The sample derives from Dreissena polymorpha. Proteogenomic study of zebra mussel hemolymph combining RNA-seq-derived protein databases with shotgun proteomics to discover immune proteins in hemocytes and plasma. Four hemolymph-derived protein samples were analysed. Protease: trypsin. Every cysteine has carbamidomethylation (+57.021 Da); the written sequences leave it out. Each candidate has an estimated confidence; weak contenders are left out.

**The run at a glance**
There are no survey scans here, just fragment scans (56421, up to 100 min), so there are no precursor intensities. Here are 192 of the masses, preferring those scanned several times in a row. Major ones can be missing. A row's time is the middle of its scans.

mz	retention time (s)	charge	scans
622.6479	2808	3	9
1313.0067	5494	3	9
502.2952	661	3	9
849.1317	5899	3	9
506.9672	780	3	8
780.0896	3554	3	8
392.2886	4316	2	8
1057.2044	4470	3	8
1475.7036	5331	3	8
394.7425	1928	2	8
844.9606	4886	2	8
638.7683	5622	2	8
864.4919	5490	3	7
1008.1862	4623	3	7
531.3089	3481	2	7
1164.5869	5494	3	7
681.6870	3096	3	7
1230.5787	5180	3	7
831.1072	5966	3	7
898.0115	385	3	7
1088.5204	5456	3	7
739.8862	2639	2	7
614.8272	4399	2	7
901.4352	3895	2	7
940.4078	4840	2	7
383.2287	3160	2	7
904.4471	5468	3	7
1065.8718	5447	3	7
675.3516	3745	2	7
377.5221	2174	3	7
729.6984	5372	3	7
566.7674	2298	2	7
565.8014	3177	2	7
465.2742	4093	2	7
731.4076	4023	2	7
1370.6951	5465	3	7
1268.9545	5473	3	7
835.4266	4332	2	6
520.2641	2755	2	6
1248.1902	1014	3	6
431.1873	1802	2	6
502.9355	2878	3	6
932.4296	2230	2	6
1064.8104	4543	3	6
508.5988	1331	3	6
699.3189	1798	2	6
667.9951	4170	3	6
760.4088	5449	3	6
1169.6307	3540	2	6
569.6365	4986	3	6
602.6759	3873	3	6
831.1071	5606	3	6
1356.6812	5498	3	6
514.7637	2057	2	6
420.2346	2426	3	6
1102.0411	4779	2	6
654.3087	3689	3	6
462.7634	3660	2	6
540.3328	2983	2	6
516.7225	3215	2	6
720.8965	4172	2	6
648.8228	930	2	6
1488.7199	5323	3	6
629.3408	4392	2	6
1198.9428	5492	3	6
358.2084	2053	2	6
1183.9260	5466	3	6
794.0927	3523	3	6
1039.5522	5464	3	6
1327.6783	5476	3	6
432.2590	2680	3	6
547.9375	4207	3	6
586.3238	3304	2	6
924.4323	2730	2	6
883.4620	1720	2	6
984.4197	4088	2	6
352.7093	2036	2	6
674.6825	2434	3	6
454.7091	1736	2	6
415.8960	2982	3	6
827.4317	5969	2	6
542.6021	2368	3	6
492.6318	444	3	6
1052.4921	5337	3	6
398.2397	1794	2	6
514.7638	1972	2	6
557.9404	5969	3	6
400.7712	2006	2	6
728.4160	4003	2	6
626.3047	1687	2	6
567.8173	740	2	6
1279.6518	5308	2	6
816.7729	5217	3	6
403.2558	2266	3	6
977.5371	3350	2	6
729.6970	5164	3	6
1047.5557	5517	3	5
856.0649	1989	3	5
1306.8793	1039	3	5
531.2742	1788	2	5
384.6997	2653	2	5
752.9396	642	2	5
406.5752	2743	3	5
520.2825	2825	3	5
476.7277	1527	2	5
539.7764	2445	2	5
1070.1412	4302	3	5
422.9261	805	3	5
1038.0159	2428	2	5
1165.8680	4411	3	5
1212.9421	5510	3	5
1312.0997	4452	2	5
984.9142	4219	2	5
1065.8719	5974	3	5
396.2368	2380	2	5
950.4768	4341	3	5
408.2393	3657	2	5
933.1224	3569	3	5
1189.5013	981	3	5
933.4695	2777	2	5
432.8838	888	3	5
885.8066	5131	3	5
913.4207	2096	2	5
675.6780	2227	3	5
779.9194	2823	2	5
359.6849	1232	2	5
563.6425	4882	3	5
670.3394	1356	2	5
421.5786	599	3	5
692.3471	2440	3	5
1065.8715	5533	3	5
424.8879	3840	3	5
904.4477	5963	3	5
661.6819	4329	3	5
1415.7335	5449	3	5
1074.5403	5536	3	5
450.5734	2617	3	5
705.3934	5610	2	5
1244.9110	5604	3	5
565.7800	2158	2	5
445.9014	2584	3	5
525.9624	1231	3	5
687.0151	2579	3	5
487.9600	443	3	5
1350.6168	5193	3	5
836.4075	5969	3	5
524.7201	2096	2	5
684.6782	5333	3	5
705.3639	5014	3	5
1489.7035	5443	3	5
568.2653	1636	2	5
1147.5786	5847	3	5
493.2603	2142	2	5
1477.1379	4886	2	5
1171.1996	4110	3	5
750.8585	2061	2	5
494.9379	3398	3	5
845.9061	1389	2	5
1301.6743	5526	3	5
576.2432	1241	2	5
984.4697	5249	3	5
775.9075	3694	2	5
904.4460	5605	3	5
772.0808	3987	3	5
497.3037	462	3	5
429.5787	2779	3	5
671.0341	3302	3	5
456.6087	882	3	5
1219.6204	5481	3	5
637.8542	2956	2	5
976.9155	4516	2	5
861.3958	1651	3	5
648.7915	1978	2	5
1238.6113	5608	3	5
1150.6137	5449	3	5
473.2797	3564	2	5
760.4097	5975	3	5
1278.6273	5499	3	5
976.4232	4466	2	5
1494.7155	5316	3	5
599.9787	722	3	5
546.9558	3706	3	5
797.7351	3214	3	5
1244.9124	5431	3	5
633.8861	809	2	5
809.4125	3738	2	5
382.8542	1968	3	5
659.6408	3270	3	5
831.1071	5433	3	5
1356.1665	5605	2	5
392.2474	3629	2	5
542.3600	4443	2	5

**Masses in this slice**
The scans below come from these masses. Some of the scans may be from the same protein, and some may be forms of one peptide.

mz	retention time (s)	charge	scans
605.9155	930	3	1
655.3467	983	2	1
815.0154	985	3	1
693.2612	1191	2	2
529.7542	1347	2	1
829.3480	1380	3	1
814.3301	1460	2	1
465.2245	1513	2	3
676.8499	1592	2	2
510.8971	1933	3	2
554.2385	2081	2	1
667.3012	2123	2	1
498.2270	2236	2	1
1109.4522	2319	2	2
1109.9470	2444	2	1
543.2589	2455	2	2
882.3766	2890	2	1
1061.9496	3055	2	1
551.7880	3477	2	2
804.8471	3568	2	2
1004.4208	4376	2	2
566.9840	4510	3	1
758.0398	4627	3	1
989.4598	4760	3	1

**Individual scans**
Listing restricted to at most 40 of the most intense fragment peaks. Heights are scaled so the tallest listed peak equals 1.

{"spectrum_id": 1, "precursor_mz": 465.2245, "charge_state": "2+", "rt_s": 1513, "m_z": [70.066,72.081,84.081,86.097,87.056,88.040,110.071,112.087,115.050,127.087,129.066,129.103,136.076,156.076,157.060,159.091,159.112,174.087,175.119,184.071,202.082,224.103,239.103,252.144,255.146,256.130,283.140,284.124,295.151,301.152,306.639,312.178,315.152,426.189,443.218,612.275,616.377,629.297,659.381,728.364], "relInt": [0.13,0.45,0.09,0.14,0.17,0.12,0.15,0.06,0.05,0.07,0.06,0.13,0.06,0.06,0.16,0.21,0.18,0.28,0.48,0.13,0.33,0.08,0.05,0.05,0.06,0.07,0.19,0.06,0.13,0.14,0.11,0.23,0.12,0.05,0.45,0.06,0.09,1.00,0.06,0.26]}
Annotated peaks: 72.081 is imm. V, 87.056 is a1, 110.071 is imm. H, 112.087 is imm. R-NH3, 159.091 is imm. W, 174.087 is a2, 175.119 is y1, 184.071 is b2-H2O, 202.082 is b2, 283.140 is b3-H2O, 284.124 is b3-NH3, 295.151 is y2-NH3, 301.152 is b3, 306.639 is y4-NH3^2+, 312.178 is y2, 315.152 is y4^2+, 426.189 is y3-NH3, 443.218 is y3, 612.275 is y4-NH3, 629.297 is y4, 728.364 is y5
Putative IDs:
1) NSVWMHR (high, 99%)

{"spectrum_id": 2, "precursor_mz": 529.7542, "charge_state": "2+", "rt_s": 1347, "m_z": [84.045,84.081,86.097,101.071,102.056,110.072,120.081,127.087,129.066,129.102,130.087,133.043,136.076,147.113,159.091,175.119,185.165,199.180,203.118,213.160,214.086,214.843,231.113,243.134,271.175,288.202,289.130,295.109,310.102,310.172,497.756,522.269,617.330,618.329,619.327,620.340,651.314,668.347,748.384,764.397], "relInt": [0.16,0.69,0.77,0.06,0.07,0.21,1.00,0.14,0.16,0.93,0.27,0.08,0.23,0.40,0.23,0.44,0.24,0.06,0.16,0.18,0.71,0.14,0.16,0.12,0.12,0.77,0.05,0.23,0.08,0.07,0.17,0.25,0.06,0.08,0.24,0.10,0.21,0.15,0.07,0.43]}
Annotated peaks: 84.045 is imm. E-H2O, 84.081 is imm. K-NH3, 86.097 is imm. L/I, 102.056 is imm. E, 120.081 is imm. F, 129.102 is y1-H2O, 130.087 is y1-NH3, 133.043 is imm. C(cam), 147.113 is y1, 231.113 is b2-CH4SO, 295.109 is b2, 497.756 is precursor-CH4SO^2+, 522.269 is y4, 651.314 is y5, 764.397 is y6
Putative IDs:
1) FM(ox)LESCKK (high, 99%)

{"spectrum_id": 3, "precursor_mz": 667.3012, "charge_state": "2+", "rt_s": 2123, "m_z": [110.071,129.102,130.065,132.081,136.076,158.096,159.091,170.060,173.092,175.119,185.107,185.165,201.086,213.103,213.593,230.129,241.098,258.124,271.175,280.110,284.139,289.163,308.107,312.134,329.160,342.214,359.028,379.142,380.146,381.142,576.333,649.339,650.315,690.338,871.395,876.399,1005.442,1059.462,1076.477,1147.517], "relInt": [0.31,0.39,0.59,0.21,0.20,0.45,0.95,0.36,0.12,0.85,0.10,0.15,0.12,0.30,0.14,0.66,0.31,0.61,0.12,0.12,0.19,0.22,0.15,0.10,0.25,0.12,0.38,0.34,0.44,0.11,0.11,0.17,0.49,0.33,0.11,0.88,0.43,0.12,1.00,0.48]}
Annotated peaks: 159.091 is imm. W, 173.092 is int(AE-CO), 175.119 is y1, 201.086 is int(AE), 230.129 is a2, 258.124 is b2, 289.163 is y2, 329.160 is b3, 690.338 is y5, 876.399 is y7, 1005.442 is y8, 1059.462 is y9-NH3, 1076.477 is y9, 1147.517 is y10
Putative IDs:
1) WAAEGECQINR (high, 99%)

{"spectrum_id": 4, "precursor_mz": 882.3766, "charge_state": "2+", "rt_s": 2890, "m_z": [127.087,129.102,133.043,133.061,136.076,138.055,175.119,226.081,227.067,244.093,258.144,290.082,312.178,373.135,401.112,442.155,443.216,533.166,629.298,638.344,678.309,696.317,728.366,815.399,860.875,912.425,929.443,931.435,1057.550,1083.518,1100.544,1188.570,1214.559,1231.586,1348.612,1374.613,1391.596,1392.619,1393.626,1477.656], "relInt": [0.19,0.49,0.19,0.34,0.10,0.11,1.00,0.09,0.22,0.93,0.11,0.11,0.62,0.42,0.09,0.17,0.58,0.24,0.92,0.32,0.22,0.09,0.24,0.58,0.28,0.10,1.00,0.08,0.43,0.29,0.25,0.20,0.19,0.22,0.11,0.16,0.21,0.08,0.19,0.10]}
Against scan 1, this peptide measures about 834.30 Da heavier. Shared peaks include that scan's y1, y2, y3, y4 and y5.
Annotated peaks: 133.043 is imm. C(cam), 175.119 is y1, 226.081 is b2-H2O, 227.067 is b2-NH3, 244.093 is b2, 290.082 is int(EC), 312.178 is y2, 373.135 is b3, 443.216 is y3, 533.166 is b4, 629.298 is y4, 696.317 is y10^2+, 728.366 is y5, 815.399 is y6, 929.443 is y7, 1083.518 is y8-NH3, 1100.544 is y8, 1214.559 is y9-NH3, 1231.586 is y9
Putative IDs:
1) DQECMK(carb)NSVWMHR (fairly high, 90%)

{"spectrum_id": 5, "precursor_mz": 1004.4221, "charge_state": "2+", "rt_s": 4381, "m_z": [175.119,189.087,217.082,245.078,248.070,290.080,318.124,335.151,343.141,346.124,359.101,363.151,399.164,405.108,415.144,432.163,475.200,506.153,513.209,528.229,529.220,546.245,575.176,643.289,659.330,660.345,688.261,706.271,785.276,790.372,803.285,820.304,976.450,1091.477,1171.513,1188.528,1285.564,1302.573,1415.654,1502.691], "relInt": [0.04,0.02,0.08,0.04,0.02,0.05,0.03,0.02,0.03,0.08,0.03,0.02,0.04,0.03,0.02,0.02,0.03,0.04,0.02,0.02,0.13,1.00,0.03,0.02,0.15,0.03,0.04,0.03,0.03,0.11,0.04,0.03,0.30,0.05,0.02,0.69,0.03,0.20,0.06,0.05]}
Annotated peaks: 175.119 is y1, 189.087 is a2, 217.082 is b2, 245.078 is int(DE), 248.070 is int(CS), 290.080 is int(EC), 335.151 is y2, 346.124 is b3, 399.164 is int(PDW), 405.108 is int(DEC), 432.163 is y3-NH3, 475.200 is int(CSLN), 506.153 is b4, 513.209 is int(NPDW), 529.220 is y4-NH3, 546.245 is y4, 575.176 is b5-H2O, 643.289 is int(PDWMI), 659.330 is y5, 688.261 is b6-H2O, 706.271 is b6, 790.372 is y6, 803.285 is b7-NH3, 976.450 is y7, 1091.477 is y8, 1188.528 is y9, 1302.573 is y10, 1415.654 is y11, 1502.691 is y12
Putative IDs:
1) TDECSLNPDWMIPNCR (high, 99%)

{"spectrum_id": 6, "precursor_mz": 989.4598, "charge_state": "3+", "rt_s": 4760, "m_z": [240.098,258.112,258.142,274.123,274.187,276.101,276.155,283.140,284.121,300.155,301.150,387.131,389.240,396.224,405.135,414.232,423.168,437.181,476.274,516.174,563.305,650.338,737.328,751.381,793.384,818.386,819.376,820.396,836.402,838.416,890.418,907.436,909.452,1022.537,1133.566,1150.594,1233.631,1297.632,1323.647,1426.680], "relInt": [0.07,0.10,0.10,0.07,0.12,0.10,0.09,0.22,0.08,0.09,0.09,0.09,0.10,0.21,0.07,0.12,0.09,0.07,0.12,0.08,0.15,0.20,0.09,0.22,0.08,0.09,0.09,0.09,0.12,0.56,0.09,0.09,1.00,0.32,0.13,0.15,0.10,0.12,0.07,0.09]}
Annotated peaks: 258.142 is y2-H2O, 276.155 is y2, 1133.566 is b9
Putative IDs:
1) FITEHFTEKEEYM(ox)IRTAMTEWEK selected as M+1 (very low, 25%)
2) FITEHFTEKEEYMIRTAM(ox)TEWEK selected as M+1 (very low, 25%)
These differ only in where the modification sits.

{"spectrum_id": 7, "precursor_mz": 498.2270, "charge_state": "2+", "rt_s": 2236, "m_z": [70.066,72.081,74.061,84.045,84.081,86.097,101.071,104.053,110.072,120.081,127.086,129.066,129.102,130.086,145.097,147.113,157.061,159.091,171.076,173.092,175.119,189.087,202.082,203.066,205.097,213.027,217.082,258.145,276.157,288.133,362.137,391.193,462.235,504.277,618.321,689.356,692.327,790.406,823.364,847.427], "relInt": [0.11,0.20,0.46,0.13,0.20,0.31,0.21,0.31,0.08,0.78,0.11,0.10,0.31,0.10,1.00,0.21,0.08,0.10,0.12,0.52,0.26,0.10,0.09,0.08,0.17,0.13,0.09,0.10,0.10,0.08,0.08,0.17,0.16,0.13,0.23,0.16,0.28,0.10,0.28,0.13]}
Annotated peaks: 74.061 is a1, 84.045 is imm. E-H2O, 84.081 is imm. K-NH3, 104.053 is imm. M, 129.102 is y1-H2O, 130.086 is y1-NH3, 145.097 is a2, 147.113 is y1, 159.091 is imm. W, 173.092 is b2, 258.145 is y2-H2O, 276.157 is y2, 362.137 is int(MTE), 462.235 is y3, 692.327 is y5, 823.364 is y6
Putative IDs:
1) TAMTEWEK (high, 99%)

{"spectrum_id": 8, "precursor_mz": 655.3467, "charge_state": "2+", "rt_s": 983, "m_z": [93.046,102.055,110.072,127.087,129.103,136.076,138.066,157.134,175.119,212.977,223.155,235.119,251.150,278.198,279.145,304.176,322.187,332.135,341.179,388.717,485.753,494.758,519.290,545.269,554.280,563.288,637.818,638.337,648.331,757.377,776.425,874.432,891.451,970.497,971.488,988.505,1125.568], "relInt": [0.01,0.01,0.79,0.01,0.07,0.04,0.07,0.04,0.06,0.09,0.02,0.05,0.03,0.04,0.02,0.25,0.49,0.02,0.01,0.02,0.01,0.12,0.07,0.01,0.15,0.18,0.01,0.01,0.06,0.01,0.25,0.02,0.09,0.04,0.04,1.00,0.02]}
Annotated peaks: 102.055 is imm. E, 110.072 is imm. H, 157.134 is a2, 175.119 is y1, 223.155 is int(LH-CO), 235.119 is int(HP), 251.150 is int(LH), 304.176 is b3-H2O, 322.187 is b3, 341.179 is int(PDK), 388.717 is y7^2+, 485.753 is y9-H2O^2+, 494.758 is y9^2+, 519.290 is y5, 554.280 is y10-H2O^2+, 563.288 is y10^2+, 648.331 is y6, 776.425 is y7, 874.432 is y8-NH3, 891.451 is y8, 970.497 is y9-H2O, 971.488 is y9-NH3, 988.505 is y9, 1125.568 is y10
Putative IDs:
1) ALHPDKESSIGR (high, 99%)

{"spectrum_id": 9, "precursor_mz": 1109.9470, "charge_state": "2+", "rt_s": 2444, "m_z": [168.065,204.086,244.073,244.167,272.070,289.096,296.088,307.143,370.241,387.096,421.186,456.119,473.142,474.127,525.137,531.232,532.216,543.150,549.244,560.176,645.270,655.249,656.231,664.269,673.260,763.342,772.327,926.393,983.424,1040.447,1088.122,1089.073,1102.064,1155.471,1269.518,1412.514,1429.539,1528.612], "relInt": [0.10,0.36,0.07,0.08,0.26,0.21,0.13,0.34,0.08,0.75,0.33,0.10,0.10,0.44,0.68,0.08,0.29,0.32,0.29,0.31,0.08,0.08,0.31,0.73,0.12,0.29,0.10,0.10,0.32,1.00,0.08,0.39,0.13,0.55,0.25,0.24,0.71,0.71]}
Annotated peaks: 272.070 is b2-NH3, 289.096 is b2, 307.143 is y2, 387.096 is b3-NH3, 421.186 is y3, 473.142 is b4-H2O, 474.127 is b4-NH3, 531.232 is y4-H2O, 532.216 is y4-NH3, 549.244 is y4, 560.176 is b5-H2O, 664.269 is y5, 673.260 is b6-H2O, 763.342 is y6, 772.327 is b7-H2O, 983.424 is y8, 1040.447 is y9, 1155.471 is y10, 1269.518 is y11, 1412.514 is y12-NH3, 1429.539 is y12, 1528.612 is y13
Putative IDs:
1) QCDSSIVCNN(deam)GGYVDQNCK (high, 98%)

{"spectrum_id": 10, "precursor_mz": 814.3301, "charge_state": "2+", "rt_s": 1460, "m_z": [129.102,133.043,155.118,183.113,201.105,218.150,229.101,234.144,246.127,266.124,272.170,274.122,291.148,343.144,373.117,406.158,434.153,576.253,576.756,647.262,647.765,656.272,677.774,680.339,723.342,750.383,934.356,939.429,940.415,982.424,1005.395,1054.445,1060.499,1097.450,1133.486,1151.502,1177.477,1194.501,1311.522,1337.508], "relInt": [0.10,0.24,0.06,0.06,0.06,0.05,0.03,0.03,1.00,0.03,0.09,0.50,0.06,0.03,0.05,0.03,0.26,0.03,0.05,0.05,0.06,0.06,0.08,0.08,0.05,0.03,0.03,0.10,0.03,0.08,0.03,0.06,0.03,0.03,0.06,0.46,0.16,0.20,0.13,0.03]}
Annotated peaks: 129.102 is y1-H2O, 133.043 is a1, 218.150 is y2, 246.127 is a2, 274.122 is b2, 373.117 is int(CPD), 406.158 is a3, 434.153 is b3, 677.774 is y12^2+, 723.342 is y6, 982.424 is y9, 1097.450 is y10, 1177.477 is y11-NH3, 1194.501 is y11, 1337.508 is y12-NH3
Putative IDs:
1) CICPDGSDSCSK(carb)AK (very low, 35%)

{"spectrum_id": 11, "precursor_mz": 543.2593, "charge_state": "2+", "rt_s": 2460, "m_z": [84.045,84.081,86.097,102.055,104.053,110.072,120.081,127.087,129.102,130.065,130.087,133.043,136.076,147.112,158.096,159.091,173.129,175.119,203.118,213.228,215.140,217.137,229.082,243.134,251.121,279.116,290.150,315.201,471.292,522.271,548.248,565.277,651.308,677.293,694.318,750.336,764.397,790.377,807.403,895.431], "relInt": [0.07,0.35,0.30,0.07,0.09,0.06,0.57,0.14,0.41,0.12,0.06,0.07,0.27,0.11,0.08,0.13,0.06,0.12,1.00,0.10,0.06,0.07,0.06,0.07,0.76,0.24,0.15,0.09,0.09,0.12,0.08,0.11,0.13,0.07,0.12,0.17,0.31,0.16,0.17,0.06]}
Annotated peaks: 84.045 is imm. E-H2O, 84.081 is imm. K-NH3, 86.097 is imm. L/I, 102.055 is imm. E, 104.053 is imm. M, 120.081 is imm. F, 129.102 is y1-H2O, 130.087 is y1-NH3, 133.043 is imm. C(cam), 147.112 is y1, 251.121 is a2, 279.116 is b2, 548.248 is y4-NH3, 565.277 is y4, 677.293 is y5-NH3, 694.318 is y5, 790.377 is y6-NH3, 807.403 is y6
Putative IDs:
1) FMLESCK(carb)K (fairly high, 85%)

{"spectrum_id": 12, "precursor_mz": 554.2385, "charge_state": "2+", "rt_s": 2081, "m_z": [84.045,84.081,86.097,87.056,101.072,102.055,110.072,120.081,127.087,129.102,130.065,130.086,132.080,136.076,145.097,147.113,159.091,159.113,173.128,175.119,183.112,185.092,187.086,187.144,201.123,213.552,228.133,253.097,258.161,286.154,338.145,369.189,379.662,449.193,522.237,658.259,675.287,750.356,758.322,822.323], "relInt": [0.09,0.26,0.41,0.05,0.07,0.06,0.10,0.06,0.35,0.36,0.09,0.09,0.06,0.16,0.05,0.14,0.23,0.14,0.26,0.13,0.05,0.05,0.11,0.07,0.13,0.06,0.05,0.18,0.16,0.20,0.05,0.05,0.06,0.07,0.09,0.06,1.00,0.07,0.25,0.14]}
Annotated peaks: 84.045 is imm. E-H2O, 87.056 is imm. N, 102.055 is imm. E, 159.091 is imm. W, 175.119 is y1, 258.161 is a2, 286.154 is b2, 338.145 is y5^2+, 369.189 is b3-CH4SO, 449.193 is y3, 522.237 is precursor-CH4SO^2+, 658.259 is y5-NH3, 675.287 is y5, 758.322 is y6-CH4SO, 822.323 is y6
Putative IDs:
1) VWM(ox)PENCR (high, 99%)

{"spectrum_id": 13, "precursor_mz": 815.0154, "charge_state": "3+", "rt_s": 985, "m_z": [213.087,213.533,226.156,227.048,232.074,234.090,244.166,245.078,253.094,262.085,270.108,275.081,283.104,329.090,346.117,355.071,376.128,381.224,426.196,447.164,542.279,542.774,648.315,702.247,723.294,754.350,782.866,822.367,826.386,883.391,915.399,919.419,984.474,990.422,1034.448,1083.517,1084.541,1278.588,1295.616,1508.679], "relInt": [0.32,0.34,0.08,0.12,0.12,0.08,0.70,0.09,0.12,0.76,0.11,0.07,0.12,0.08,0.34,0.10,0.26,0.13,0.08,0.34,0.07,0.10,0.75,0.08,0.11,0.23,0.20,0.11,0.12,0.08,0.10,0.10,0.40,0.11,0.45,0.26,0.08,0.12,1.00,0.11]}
Annotated peaks: 213.087 is int(PD), 226.156 is y2-H2O, 232.074 is int(AC), 234.090 is a2, 244.166 is y2, 262.085 is b2, 270.108 is int(GPD), 275.081 is int(CN), 346.117 is int(CNA), 376.128 is b3, 381.224 is y3, 426.196 is int(PDVN), 447.164 is b4, 542.279 is y9^2+, 648.315 is y11^2+, 754.350 is y13^2+, 782.866 is y14^2+, 826.386 is y15^2+, 883.391 is y16^2+, 984.474 is y8, 990.422 is y18-NH3^2+, 1034.448 is y19^2+, 1083.517 is y9, 1278.588 is y11-NH3, 1295.616 is y11
Putative IDs:
1) TCNACANSGPDPDVNCSNKHPK (fairly high, 90%)

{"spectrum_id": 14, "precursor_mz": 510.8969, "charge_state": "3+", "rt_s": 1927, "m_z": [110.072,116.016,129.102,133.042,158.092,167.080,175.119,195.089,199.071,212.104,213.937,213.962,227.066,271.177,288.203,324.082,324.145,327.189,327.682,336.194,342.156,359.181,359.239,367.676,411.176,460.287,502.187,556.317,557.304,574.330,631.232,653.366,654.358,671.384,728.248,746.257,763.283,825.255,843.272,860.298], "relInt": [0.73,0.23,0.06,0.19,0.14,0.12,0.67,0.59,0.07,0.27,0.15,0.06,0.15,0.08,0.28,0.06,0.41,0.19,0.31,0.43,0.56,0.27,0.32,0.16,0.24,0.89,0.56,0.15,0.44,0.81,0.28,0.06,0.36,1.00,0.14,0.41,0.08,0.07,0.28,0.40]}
Annotated peaks: 110.072 is imm. H, 133.042 is imm. C(cam), 158.092 is y1-NH3, 175.119 is y1, 195.089 is b2, 212.104 is int(NP), 271.177 is y2-NH3, 288.203 is y2, 324.145 is b3-H2O, 327.189 is y6-H2O^2+, 327.682 is y6-NH3^2+, 336.194 is y6^2+, 342.156 is b3, 359.239 is y3, 460.287 is y4, 502.187 is b4, 556.317 is y5-H2O, 557.304 is y5-NH3, 574.330 is y5, 631.232 is b5, 653.366 is y6-H2O, 654.358 is y6-NH3, 671.384 is y6, 728.248 is b6-H2O, 746.257 is b6, 843.272 is b7-NH3, 860.298 is b7
Putative IDs:
1) HGFCEDNPNTALR (high, 99%)

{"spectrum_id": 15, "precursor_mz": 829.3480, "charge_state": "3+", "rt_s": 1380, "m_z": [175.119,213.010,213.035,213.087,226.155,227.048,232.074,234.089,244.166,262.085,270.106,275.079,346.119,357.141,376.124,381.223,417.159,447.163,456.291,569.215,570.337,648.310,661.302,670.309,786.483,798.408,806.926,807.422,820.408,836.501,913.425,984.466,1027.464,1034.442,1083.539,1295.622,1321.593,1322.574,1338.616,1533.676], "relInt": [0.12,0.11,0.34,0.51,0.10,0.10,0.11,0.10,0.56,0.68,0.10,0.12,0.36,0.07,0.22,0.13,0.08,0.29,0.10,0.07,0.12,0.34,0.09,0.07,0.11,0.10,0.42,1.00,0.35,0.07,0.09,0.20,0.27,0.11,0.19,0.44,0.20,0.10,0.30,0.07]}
Annotated peaks: no ion series assigned
Putative IDs: none found

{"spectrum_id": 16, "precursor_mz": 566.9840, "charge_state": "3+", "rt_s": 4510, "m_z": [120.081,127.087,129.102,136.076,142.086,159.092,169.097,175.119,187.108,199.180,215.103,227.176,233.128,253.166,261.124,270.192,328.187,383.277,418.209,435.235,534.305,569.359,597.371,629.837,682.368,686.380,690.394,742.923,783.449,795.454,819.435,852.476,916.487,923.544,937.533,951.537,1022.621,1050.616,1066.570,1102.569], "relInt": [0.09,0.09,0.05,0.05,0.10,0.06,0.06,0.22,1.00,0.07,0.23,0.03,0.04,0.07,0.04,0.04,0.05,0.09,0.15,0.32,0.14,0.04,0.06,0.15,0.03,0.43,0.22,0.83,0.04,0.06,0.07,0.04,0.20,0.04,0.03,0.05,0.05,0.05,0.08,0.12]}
Annotated peaks: 136.076 is imm. Y, 159.092 is imm. W, 175.119 is y1, 187.108 is a2, 199.180 is int(IL-CO), 215.103 is b2, 227.176 is int(IL), 233.128 is int(PY-CO), 261.124 is int(PY), 270.192 is int(LR), 328.187 is b3, 383.277 is int(ILR), 418.209 is y3-NH3, 435.235 is y3, 534.305 is y4, 569.359 is int(ILRW), 597.371 is b5, 629.837 is y10^2+, 686.380 is y11^2+, 690.394 is y6, 742.923 is y12^2+, 783.449 is b6, 819.435 is y7, 916.487 is y8, 1066.570 is b9, 1102.569 is y9
Putative IDs:
1) DVILRWPEGVVPYR (high, 99%)

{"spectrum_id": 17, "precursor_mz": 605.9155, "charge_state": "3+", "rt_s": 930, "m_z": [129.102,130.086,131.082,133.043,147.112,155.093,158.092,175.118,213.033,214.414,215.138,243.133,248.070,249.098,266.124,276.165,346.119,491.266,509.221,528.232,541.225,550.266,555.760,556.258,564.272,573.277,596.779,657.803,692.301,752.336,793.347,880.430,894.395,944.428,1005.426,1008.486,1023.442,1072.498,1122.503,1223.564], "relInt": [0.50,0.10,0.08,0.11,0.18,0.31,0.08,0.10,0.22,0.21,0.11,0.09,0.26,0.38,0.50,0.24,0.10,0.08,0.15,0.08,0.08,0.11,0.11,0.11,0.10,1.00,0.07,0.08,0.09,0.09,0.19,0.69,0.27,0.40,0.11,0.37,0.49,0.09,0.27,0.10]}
Annotated peaks: 129.102 is y1-H2O, 130.086 is y1-NH3, 133.043 is imm. C(cam), 147.112 is y1, 248.070 is b2, 346.119 is int(CNA), 550.266 is y4, 692.301 is y11^2+, 793.347 is y6, 894.395 is y7, 1005.426 is y8-H2O, 1023.442 is y8, 1122.503 is y9, 1223.564 is y10
Putative IDs:
1) SCNACTVETNECKDK (high, 99%)

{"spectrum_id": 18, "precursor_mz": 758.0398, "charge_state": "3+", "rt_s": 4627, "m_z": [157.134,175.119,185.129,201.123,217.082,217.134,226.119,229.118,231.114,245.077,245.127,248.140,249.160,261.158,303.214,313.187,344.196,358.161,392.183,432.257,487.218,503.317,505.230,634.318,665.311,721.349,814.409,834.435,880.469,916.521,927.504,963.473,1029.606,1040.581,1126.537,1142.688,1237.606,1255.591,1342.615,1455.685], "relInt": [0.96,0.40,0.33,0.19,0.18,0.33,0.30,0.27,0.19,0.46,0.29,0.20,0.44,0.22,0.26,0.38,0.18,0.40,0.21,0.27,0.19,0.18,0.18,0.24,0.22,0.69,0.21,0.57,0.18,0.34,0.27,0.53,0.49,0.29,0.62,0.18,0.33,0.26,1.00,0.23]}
Annotated peaks: 157.134 is a2, 175.119 is y1, 185.129 is b2, 201.123 is int(IS), 217.082 is int(SE), 229.118 is int(LD), 245.077 is int(DE), 261.158 is int(FL), 303.214 is y2, 313.187 is b3, 358.161 is int(LDE), 432.257 is y3, 505.230 is int(FLDE), 634.318 is y5, 721.349 is y6, 834.435 is y7, 963.473 is y8, 1126.537 is y9, 1255.591 is y10, 1342.615 is y11, 1455.685 is y12
Putative IDs:
1) AIQFLDEISEYELSSDEKR (high, 99%)

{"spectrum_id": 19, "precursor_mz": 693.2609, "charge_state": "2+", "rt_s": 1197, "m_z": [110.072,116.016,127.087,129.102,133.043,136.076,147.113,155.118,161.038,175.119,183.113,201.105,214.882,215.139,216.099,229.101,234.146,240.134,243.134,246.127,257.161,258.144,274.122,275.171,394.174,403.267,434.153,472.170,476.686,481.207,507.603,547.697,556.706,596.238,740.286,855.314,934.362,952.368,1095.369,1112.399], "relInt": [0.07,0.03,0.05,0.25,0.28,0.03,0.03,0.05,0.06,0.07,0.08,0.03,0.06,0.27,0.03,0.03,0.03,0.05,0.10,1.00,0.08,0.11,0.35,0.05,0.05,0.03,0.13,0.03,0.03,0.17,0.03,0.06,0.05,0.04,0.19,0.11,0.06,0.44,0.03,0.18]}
Annotated peaks: 129.102 is y1-H2O, 133.043 is a1, 147.113 is y1, 234.146 is y2, 246.127 is a2, 274.122 is b2, 394.174 is y3, 434.153 is b3, 472.170 is int(PDGSD), 476.686 is y9^2+, 481.207 is y4, 547.697 is y10-H2O^2+, 556.706 is y10^2+, 596.238 is y5, 740.286 is y7, 855.314 is y8, 934.362 is y9-H2O, 952.368 is y9, 1095.369 is y10-NH3, 1112.399 is y10
Putative IDs:
1) CICPDGSDSCSK (high, 99%)

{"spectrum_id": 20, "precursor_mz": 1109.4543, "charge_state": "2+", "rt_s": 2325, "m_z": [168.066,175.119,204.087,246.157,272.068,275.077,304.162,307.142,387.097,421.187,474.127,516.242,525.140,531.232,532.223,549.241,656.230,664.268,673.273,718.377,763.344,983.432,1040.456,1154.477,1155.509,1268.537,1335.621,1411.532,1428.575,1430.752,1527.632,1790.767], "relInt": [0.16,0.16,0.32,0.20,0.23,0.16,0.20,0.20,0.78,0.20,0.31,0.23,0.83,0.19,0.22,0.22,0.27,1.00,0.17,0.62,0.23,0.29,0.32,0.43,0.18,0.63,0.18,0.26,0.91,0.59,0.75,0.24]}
Against scan 9, the neutral mass is about 0.99 Da lighter. Recurring here: scan 9's y2, y3, y4, y5, y6, y8 and y9. Shifted by that mass: scan 9's y10 to 1154.477, y11 to 1268.537, y12 to 1428.575, y13 to 1527.632.
Annotated peaks: 272.068 is b2-NH3, 307.142 is y2, 387.097 is b3-NH3, 421.187 is y3, 474.127 is b4-NH3, 531.232 is y4-H2O, 532.223 is y4-NH3, 549.241 is y4, 664.268 is y5, 673.273 is b6-H2O, 763.344 is y6, 983.432 is y8, 1040.456 is y9, 1154.477 is y10, 1268.537 is y11, 1411.532 is y12-NH3, 1428.575 is y12, 1527.632 is y13
Putative IDs:
1) QCDSSIVCNNGGYVDQNCK (high, 99%)

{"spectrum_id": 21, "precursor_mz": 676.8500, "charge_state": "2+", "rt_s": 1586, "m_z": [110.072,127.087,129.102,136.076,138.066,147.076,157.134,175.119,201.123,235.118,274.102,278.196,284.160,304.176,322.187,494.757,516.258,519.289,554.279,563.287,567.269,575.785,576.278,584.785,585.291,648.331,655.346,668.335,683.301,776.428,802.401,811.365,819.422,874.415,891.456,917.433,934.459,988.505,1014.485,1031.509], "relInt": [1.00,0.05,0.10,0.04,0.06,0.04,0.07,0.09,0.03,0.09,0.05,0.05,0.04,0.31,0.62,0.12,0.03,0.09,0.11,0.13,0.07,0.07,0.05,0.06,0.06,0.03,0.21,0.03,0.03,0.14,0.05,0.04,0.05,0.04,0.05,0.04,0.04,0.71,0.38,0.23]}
Compared with scan 8, this peptide measures about 43.01 Da heavier. Recurring here: scan 8's b3, y1, y5 and y6. Shifted by that mass, divided by the ion's charge: that scan's y8 to 934.459, y9 to 1031.509, y9^2+ to 516.258, y10^2+ to 584.785.
Annotated peaks: 110.072 is imm. H, 157.134 is a2, 175.119 is y1, 201.123 is int(SI), 235.118 is int(HP), 304.176 is b3-H2O, 322.187 is b3, 516.258 is y9^2+, 519.289 is y5, 575.785 is y10-H2O^2+, 576.278 is y10-NH3^2+, 584.785 is y10^2+, 585.291 is y10^2+ isotope, 648.331 is y6, 668.335 is precursor-NH3^2+, 802.401 is y7-NH3, 917.433 is y8-NH3, 934.459 is y8, 1014.485 is y9-NH3, 1031.509 is y9
Putative IDs:
1) ALHPDK(carb)ESSIGR (medium, 80%)

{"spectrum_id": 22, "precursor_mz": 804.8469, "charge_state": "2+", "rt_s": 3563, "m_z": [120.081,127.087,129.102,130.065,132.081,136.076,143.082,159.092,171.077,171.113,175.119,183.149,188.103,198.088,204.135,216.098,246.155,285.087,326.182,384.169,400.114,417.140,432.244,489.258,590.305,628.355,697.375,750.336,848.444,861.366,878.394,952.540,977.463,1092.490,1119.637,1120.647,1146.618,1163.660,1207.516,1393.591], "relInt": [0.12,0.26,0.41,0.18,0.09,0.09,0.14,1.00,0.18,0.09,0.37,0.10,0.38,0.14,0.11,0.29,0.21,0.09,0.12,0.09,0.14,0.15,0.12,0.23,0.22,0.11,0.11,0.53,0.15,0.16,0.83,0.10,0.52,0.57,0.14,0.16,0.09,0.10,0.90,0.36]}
Annotated peaks: 159.092 is imm. W, 175.119 is y1, 188.103 is a2, 198.088 is b2-H2O, 216.098 is b2, 246.155 is y2, 384.169 is b3-H2O, 417.140 is int(WDD), 489.258 is y4, 590.305 is y5, 750.336 is y6, 861.366 is y7-NH3, 878.394 is y7, 977.463 is y8, 1092.490 is y9, 1207.516 is y10, 1393.591 is y11
Putative IDs:
1) NTWDDVQCTGWAR (high, 99%)

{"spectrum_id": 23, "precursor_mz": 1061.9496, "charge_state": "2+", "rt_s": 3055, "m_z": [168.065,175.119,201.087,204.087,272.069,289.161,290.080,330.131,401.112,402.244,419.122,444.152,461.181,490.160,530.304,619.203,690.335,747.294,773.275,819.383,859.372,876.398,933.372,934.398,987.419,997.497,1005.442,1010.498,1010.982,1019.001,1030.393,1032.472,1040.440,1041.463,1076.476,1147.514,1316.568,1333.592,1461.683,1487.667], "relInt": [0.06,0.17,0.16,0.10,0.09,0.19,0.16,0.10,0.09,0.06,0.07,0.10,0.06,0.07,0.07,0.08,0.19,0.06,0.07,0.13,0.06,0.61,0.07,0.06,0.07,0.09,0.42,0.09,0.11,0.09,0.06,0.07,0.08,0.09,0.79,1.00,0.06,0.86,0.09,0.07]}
Relative to scan 3, the neutral mass is about 789.30 Da heavier. Recurring here: that scan's y1, y2, y5, y7, y8, y9 and y10.
Annotated peaks: 175.119 is y1, 201.087 is b2, 272.069 is int(EC-H2O), 289.161 is y2, 290.080 is int(EC), 330.131 is b3, 401.112 is int(EEC-H2O), 402.244 is y3, 419.122 is int(EEC), 461.181 is int(CEK(carb)), 490.160 is b4, 530.304 is y4, 619.203 is b5, 690.335 is y5, 773.275 is b6-NH3, 819.383 is y6, 859.372 is y7-NH3, 876.398 is y7, 1005.442 is y8, 1030.393 is b8-NH3, 1076.476 is y9, 1147.514 is y10, 1316.568 is y11-NH3, 1333.592 is y11, 1487.667 is y12-NH3
Putative IDs:
1) AEECEK(carb)WAAEGECQINR (fairly high, 90%)

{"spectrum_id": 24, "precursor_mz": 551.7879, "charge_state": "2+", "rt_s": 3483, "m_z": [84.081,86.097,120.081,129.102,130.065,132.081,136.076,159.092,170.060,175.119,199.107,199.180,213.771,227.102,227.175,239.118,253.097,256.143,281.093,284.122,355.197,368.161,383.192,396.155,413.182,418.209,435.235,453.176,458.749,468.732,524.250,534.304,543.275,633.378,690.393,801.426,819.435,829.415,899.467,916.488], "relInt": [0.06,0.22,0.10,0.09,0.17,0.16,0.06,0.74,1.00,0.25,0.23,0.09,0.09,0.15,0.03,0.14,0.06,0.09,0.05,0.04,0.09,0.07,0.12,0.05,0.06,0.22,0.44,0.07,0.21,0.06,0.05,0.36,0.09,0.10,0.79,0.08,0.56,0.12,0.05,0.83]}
Against scan 16, this peptide measures about 596.37 Da lighter. Shared peaks include scan 16's y1, y3, y4, y6, y7 and y8.
Annotated peaks: 136.076 is imm. Y, 159.092 is imm. W, 175.119 is y1, 199.107 is int(PE-CO), 227.102 is int(PE), 256.143 is a2, 284.122 is int(PEG), 383.192 is int(PEGV), 413.182 is b3, 418.209 is y3-NH3, 435.235 is y3, 458.749 is y8^2+, 534.304 is y4, 543.275 is precursor-NH3^2+, 690.393 is y6, 801.426 is y7-H2O, 819.435 is y7, 899.467 is y8-NH3, 916.488 is y8
Putative IDs:
1) WPEGVVPYR (high, 99%)

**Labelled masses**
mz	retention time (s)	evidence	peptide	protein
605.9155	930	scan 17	SCNACTVETNECKDK	Metalloendopeptidase (A0A9D4FVU7)
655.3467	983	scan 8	ALHPDKESSIGR	Metalloendopeptidase (A0A9D4FVU7)
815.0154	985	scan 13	TCNACANSGPDPDVNCSNKHPK	Metalloendopeptidase (A0A9D4FVU7)
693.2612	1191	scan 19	CICPDGSDSCSK	Metalloendopeptidase (A0A9D4FVU7)
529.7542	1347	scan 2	FM(ox)LESCKK	Metalloendopeptidase (A0A9D4FVU7)
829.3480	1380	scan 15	unlabelled	-
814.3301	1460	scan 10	CICPDGSDSCSK(carb)AK (only a guess)	Metalloendopeptidase (A0A9D4FVU7), if the peptide is right
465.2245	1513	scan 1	NSVWMHR	Metalloendopeptidase (A0A9D4FVU7)
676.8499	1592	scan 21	ALHPDK(carb)ESSIGR (uncertain)	Metalloendopeptidase (A0A9D4FVU7), if the peptide is right
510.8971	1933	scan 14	HGFCEDNPNTALR	Metalloendopeptidase (A0A9D4FVU7)
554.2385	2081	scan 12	VWM(ox)PENCR	Metalloendopeptidase (A0A9D4FVU7)
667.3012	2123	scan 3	WAAEGECQINR	Metalloendopeptidase (A0A9D4FVU7)
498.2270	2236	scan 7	TAMTEWEK	Metalloendopeptidase (A0A9D4FVU7)
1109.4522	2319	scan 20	QCDSSIVCNNGGYVDQNCK	Metalloendopeptidase (A0A9D4FVU7)
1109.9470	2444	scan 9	QCDSSIVCNN(deam)GGYVDQNCK	Metalloendopeptidase (A0A9D4FVU7)
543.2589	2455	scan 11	FMLESCK(carb)K	Metalloendopeptidase (A0A9D4FVU7)
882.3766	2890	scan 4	DQECMK(carb)NSVWMHR	Metalloendopeptidase (A0A9D4FVU7)
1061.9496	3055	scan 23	AEECEK(carb)WAAEGECQINR	Metalloendopeptidase (A0A9D4FVU7)
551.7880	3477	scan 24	WPEGVVPYR	Metalloendopeptidase (A0A9D4FVU7)
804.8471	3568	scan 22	NTWDDVQCTGWAR	Metalloendopeptidase (A0A9D4FVU7)
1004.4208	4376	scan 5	TDECSLNPDWMIPNCR	Metalloendopeptidase (A0A9D4FVU7)
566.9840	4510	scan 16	DVILRWPEGVVPYR	Metalloendopeptidase (A0A9D4FVU7)
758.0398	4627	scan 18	AIQFLDEISEYELSSDEKR	G protein-coupled receptor kinase (A0A9D3YZM2)
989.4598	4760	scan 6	FITEHFTEKEEYM(ox)IRTAMTEWEK selected as M+1 (only a guess)	Metalloendopeptidase (A0A9D4FVU7), if the peptide is right

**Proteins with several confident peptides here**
- Scans 1, 2, 3, 4, 5, 7, 8, 9, 11, 12, 13, 14, 16, 17, 19, 20, 22, 23 and 24: 17 peptides of Metalloendopeptidase (DPMN_132826, A0A9D4FVU7). These scans cover residues 126-139, 155-162, 290-301, 324-354, 388-395, 442-488, 528-543, 563-588, 696-708 and 713-727 of its 758 residues. Scans 6, 10 and 21 may belong here too.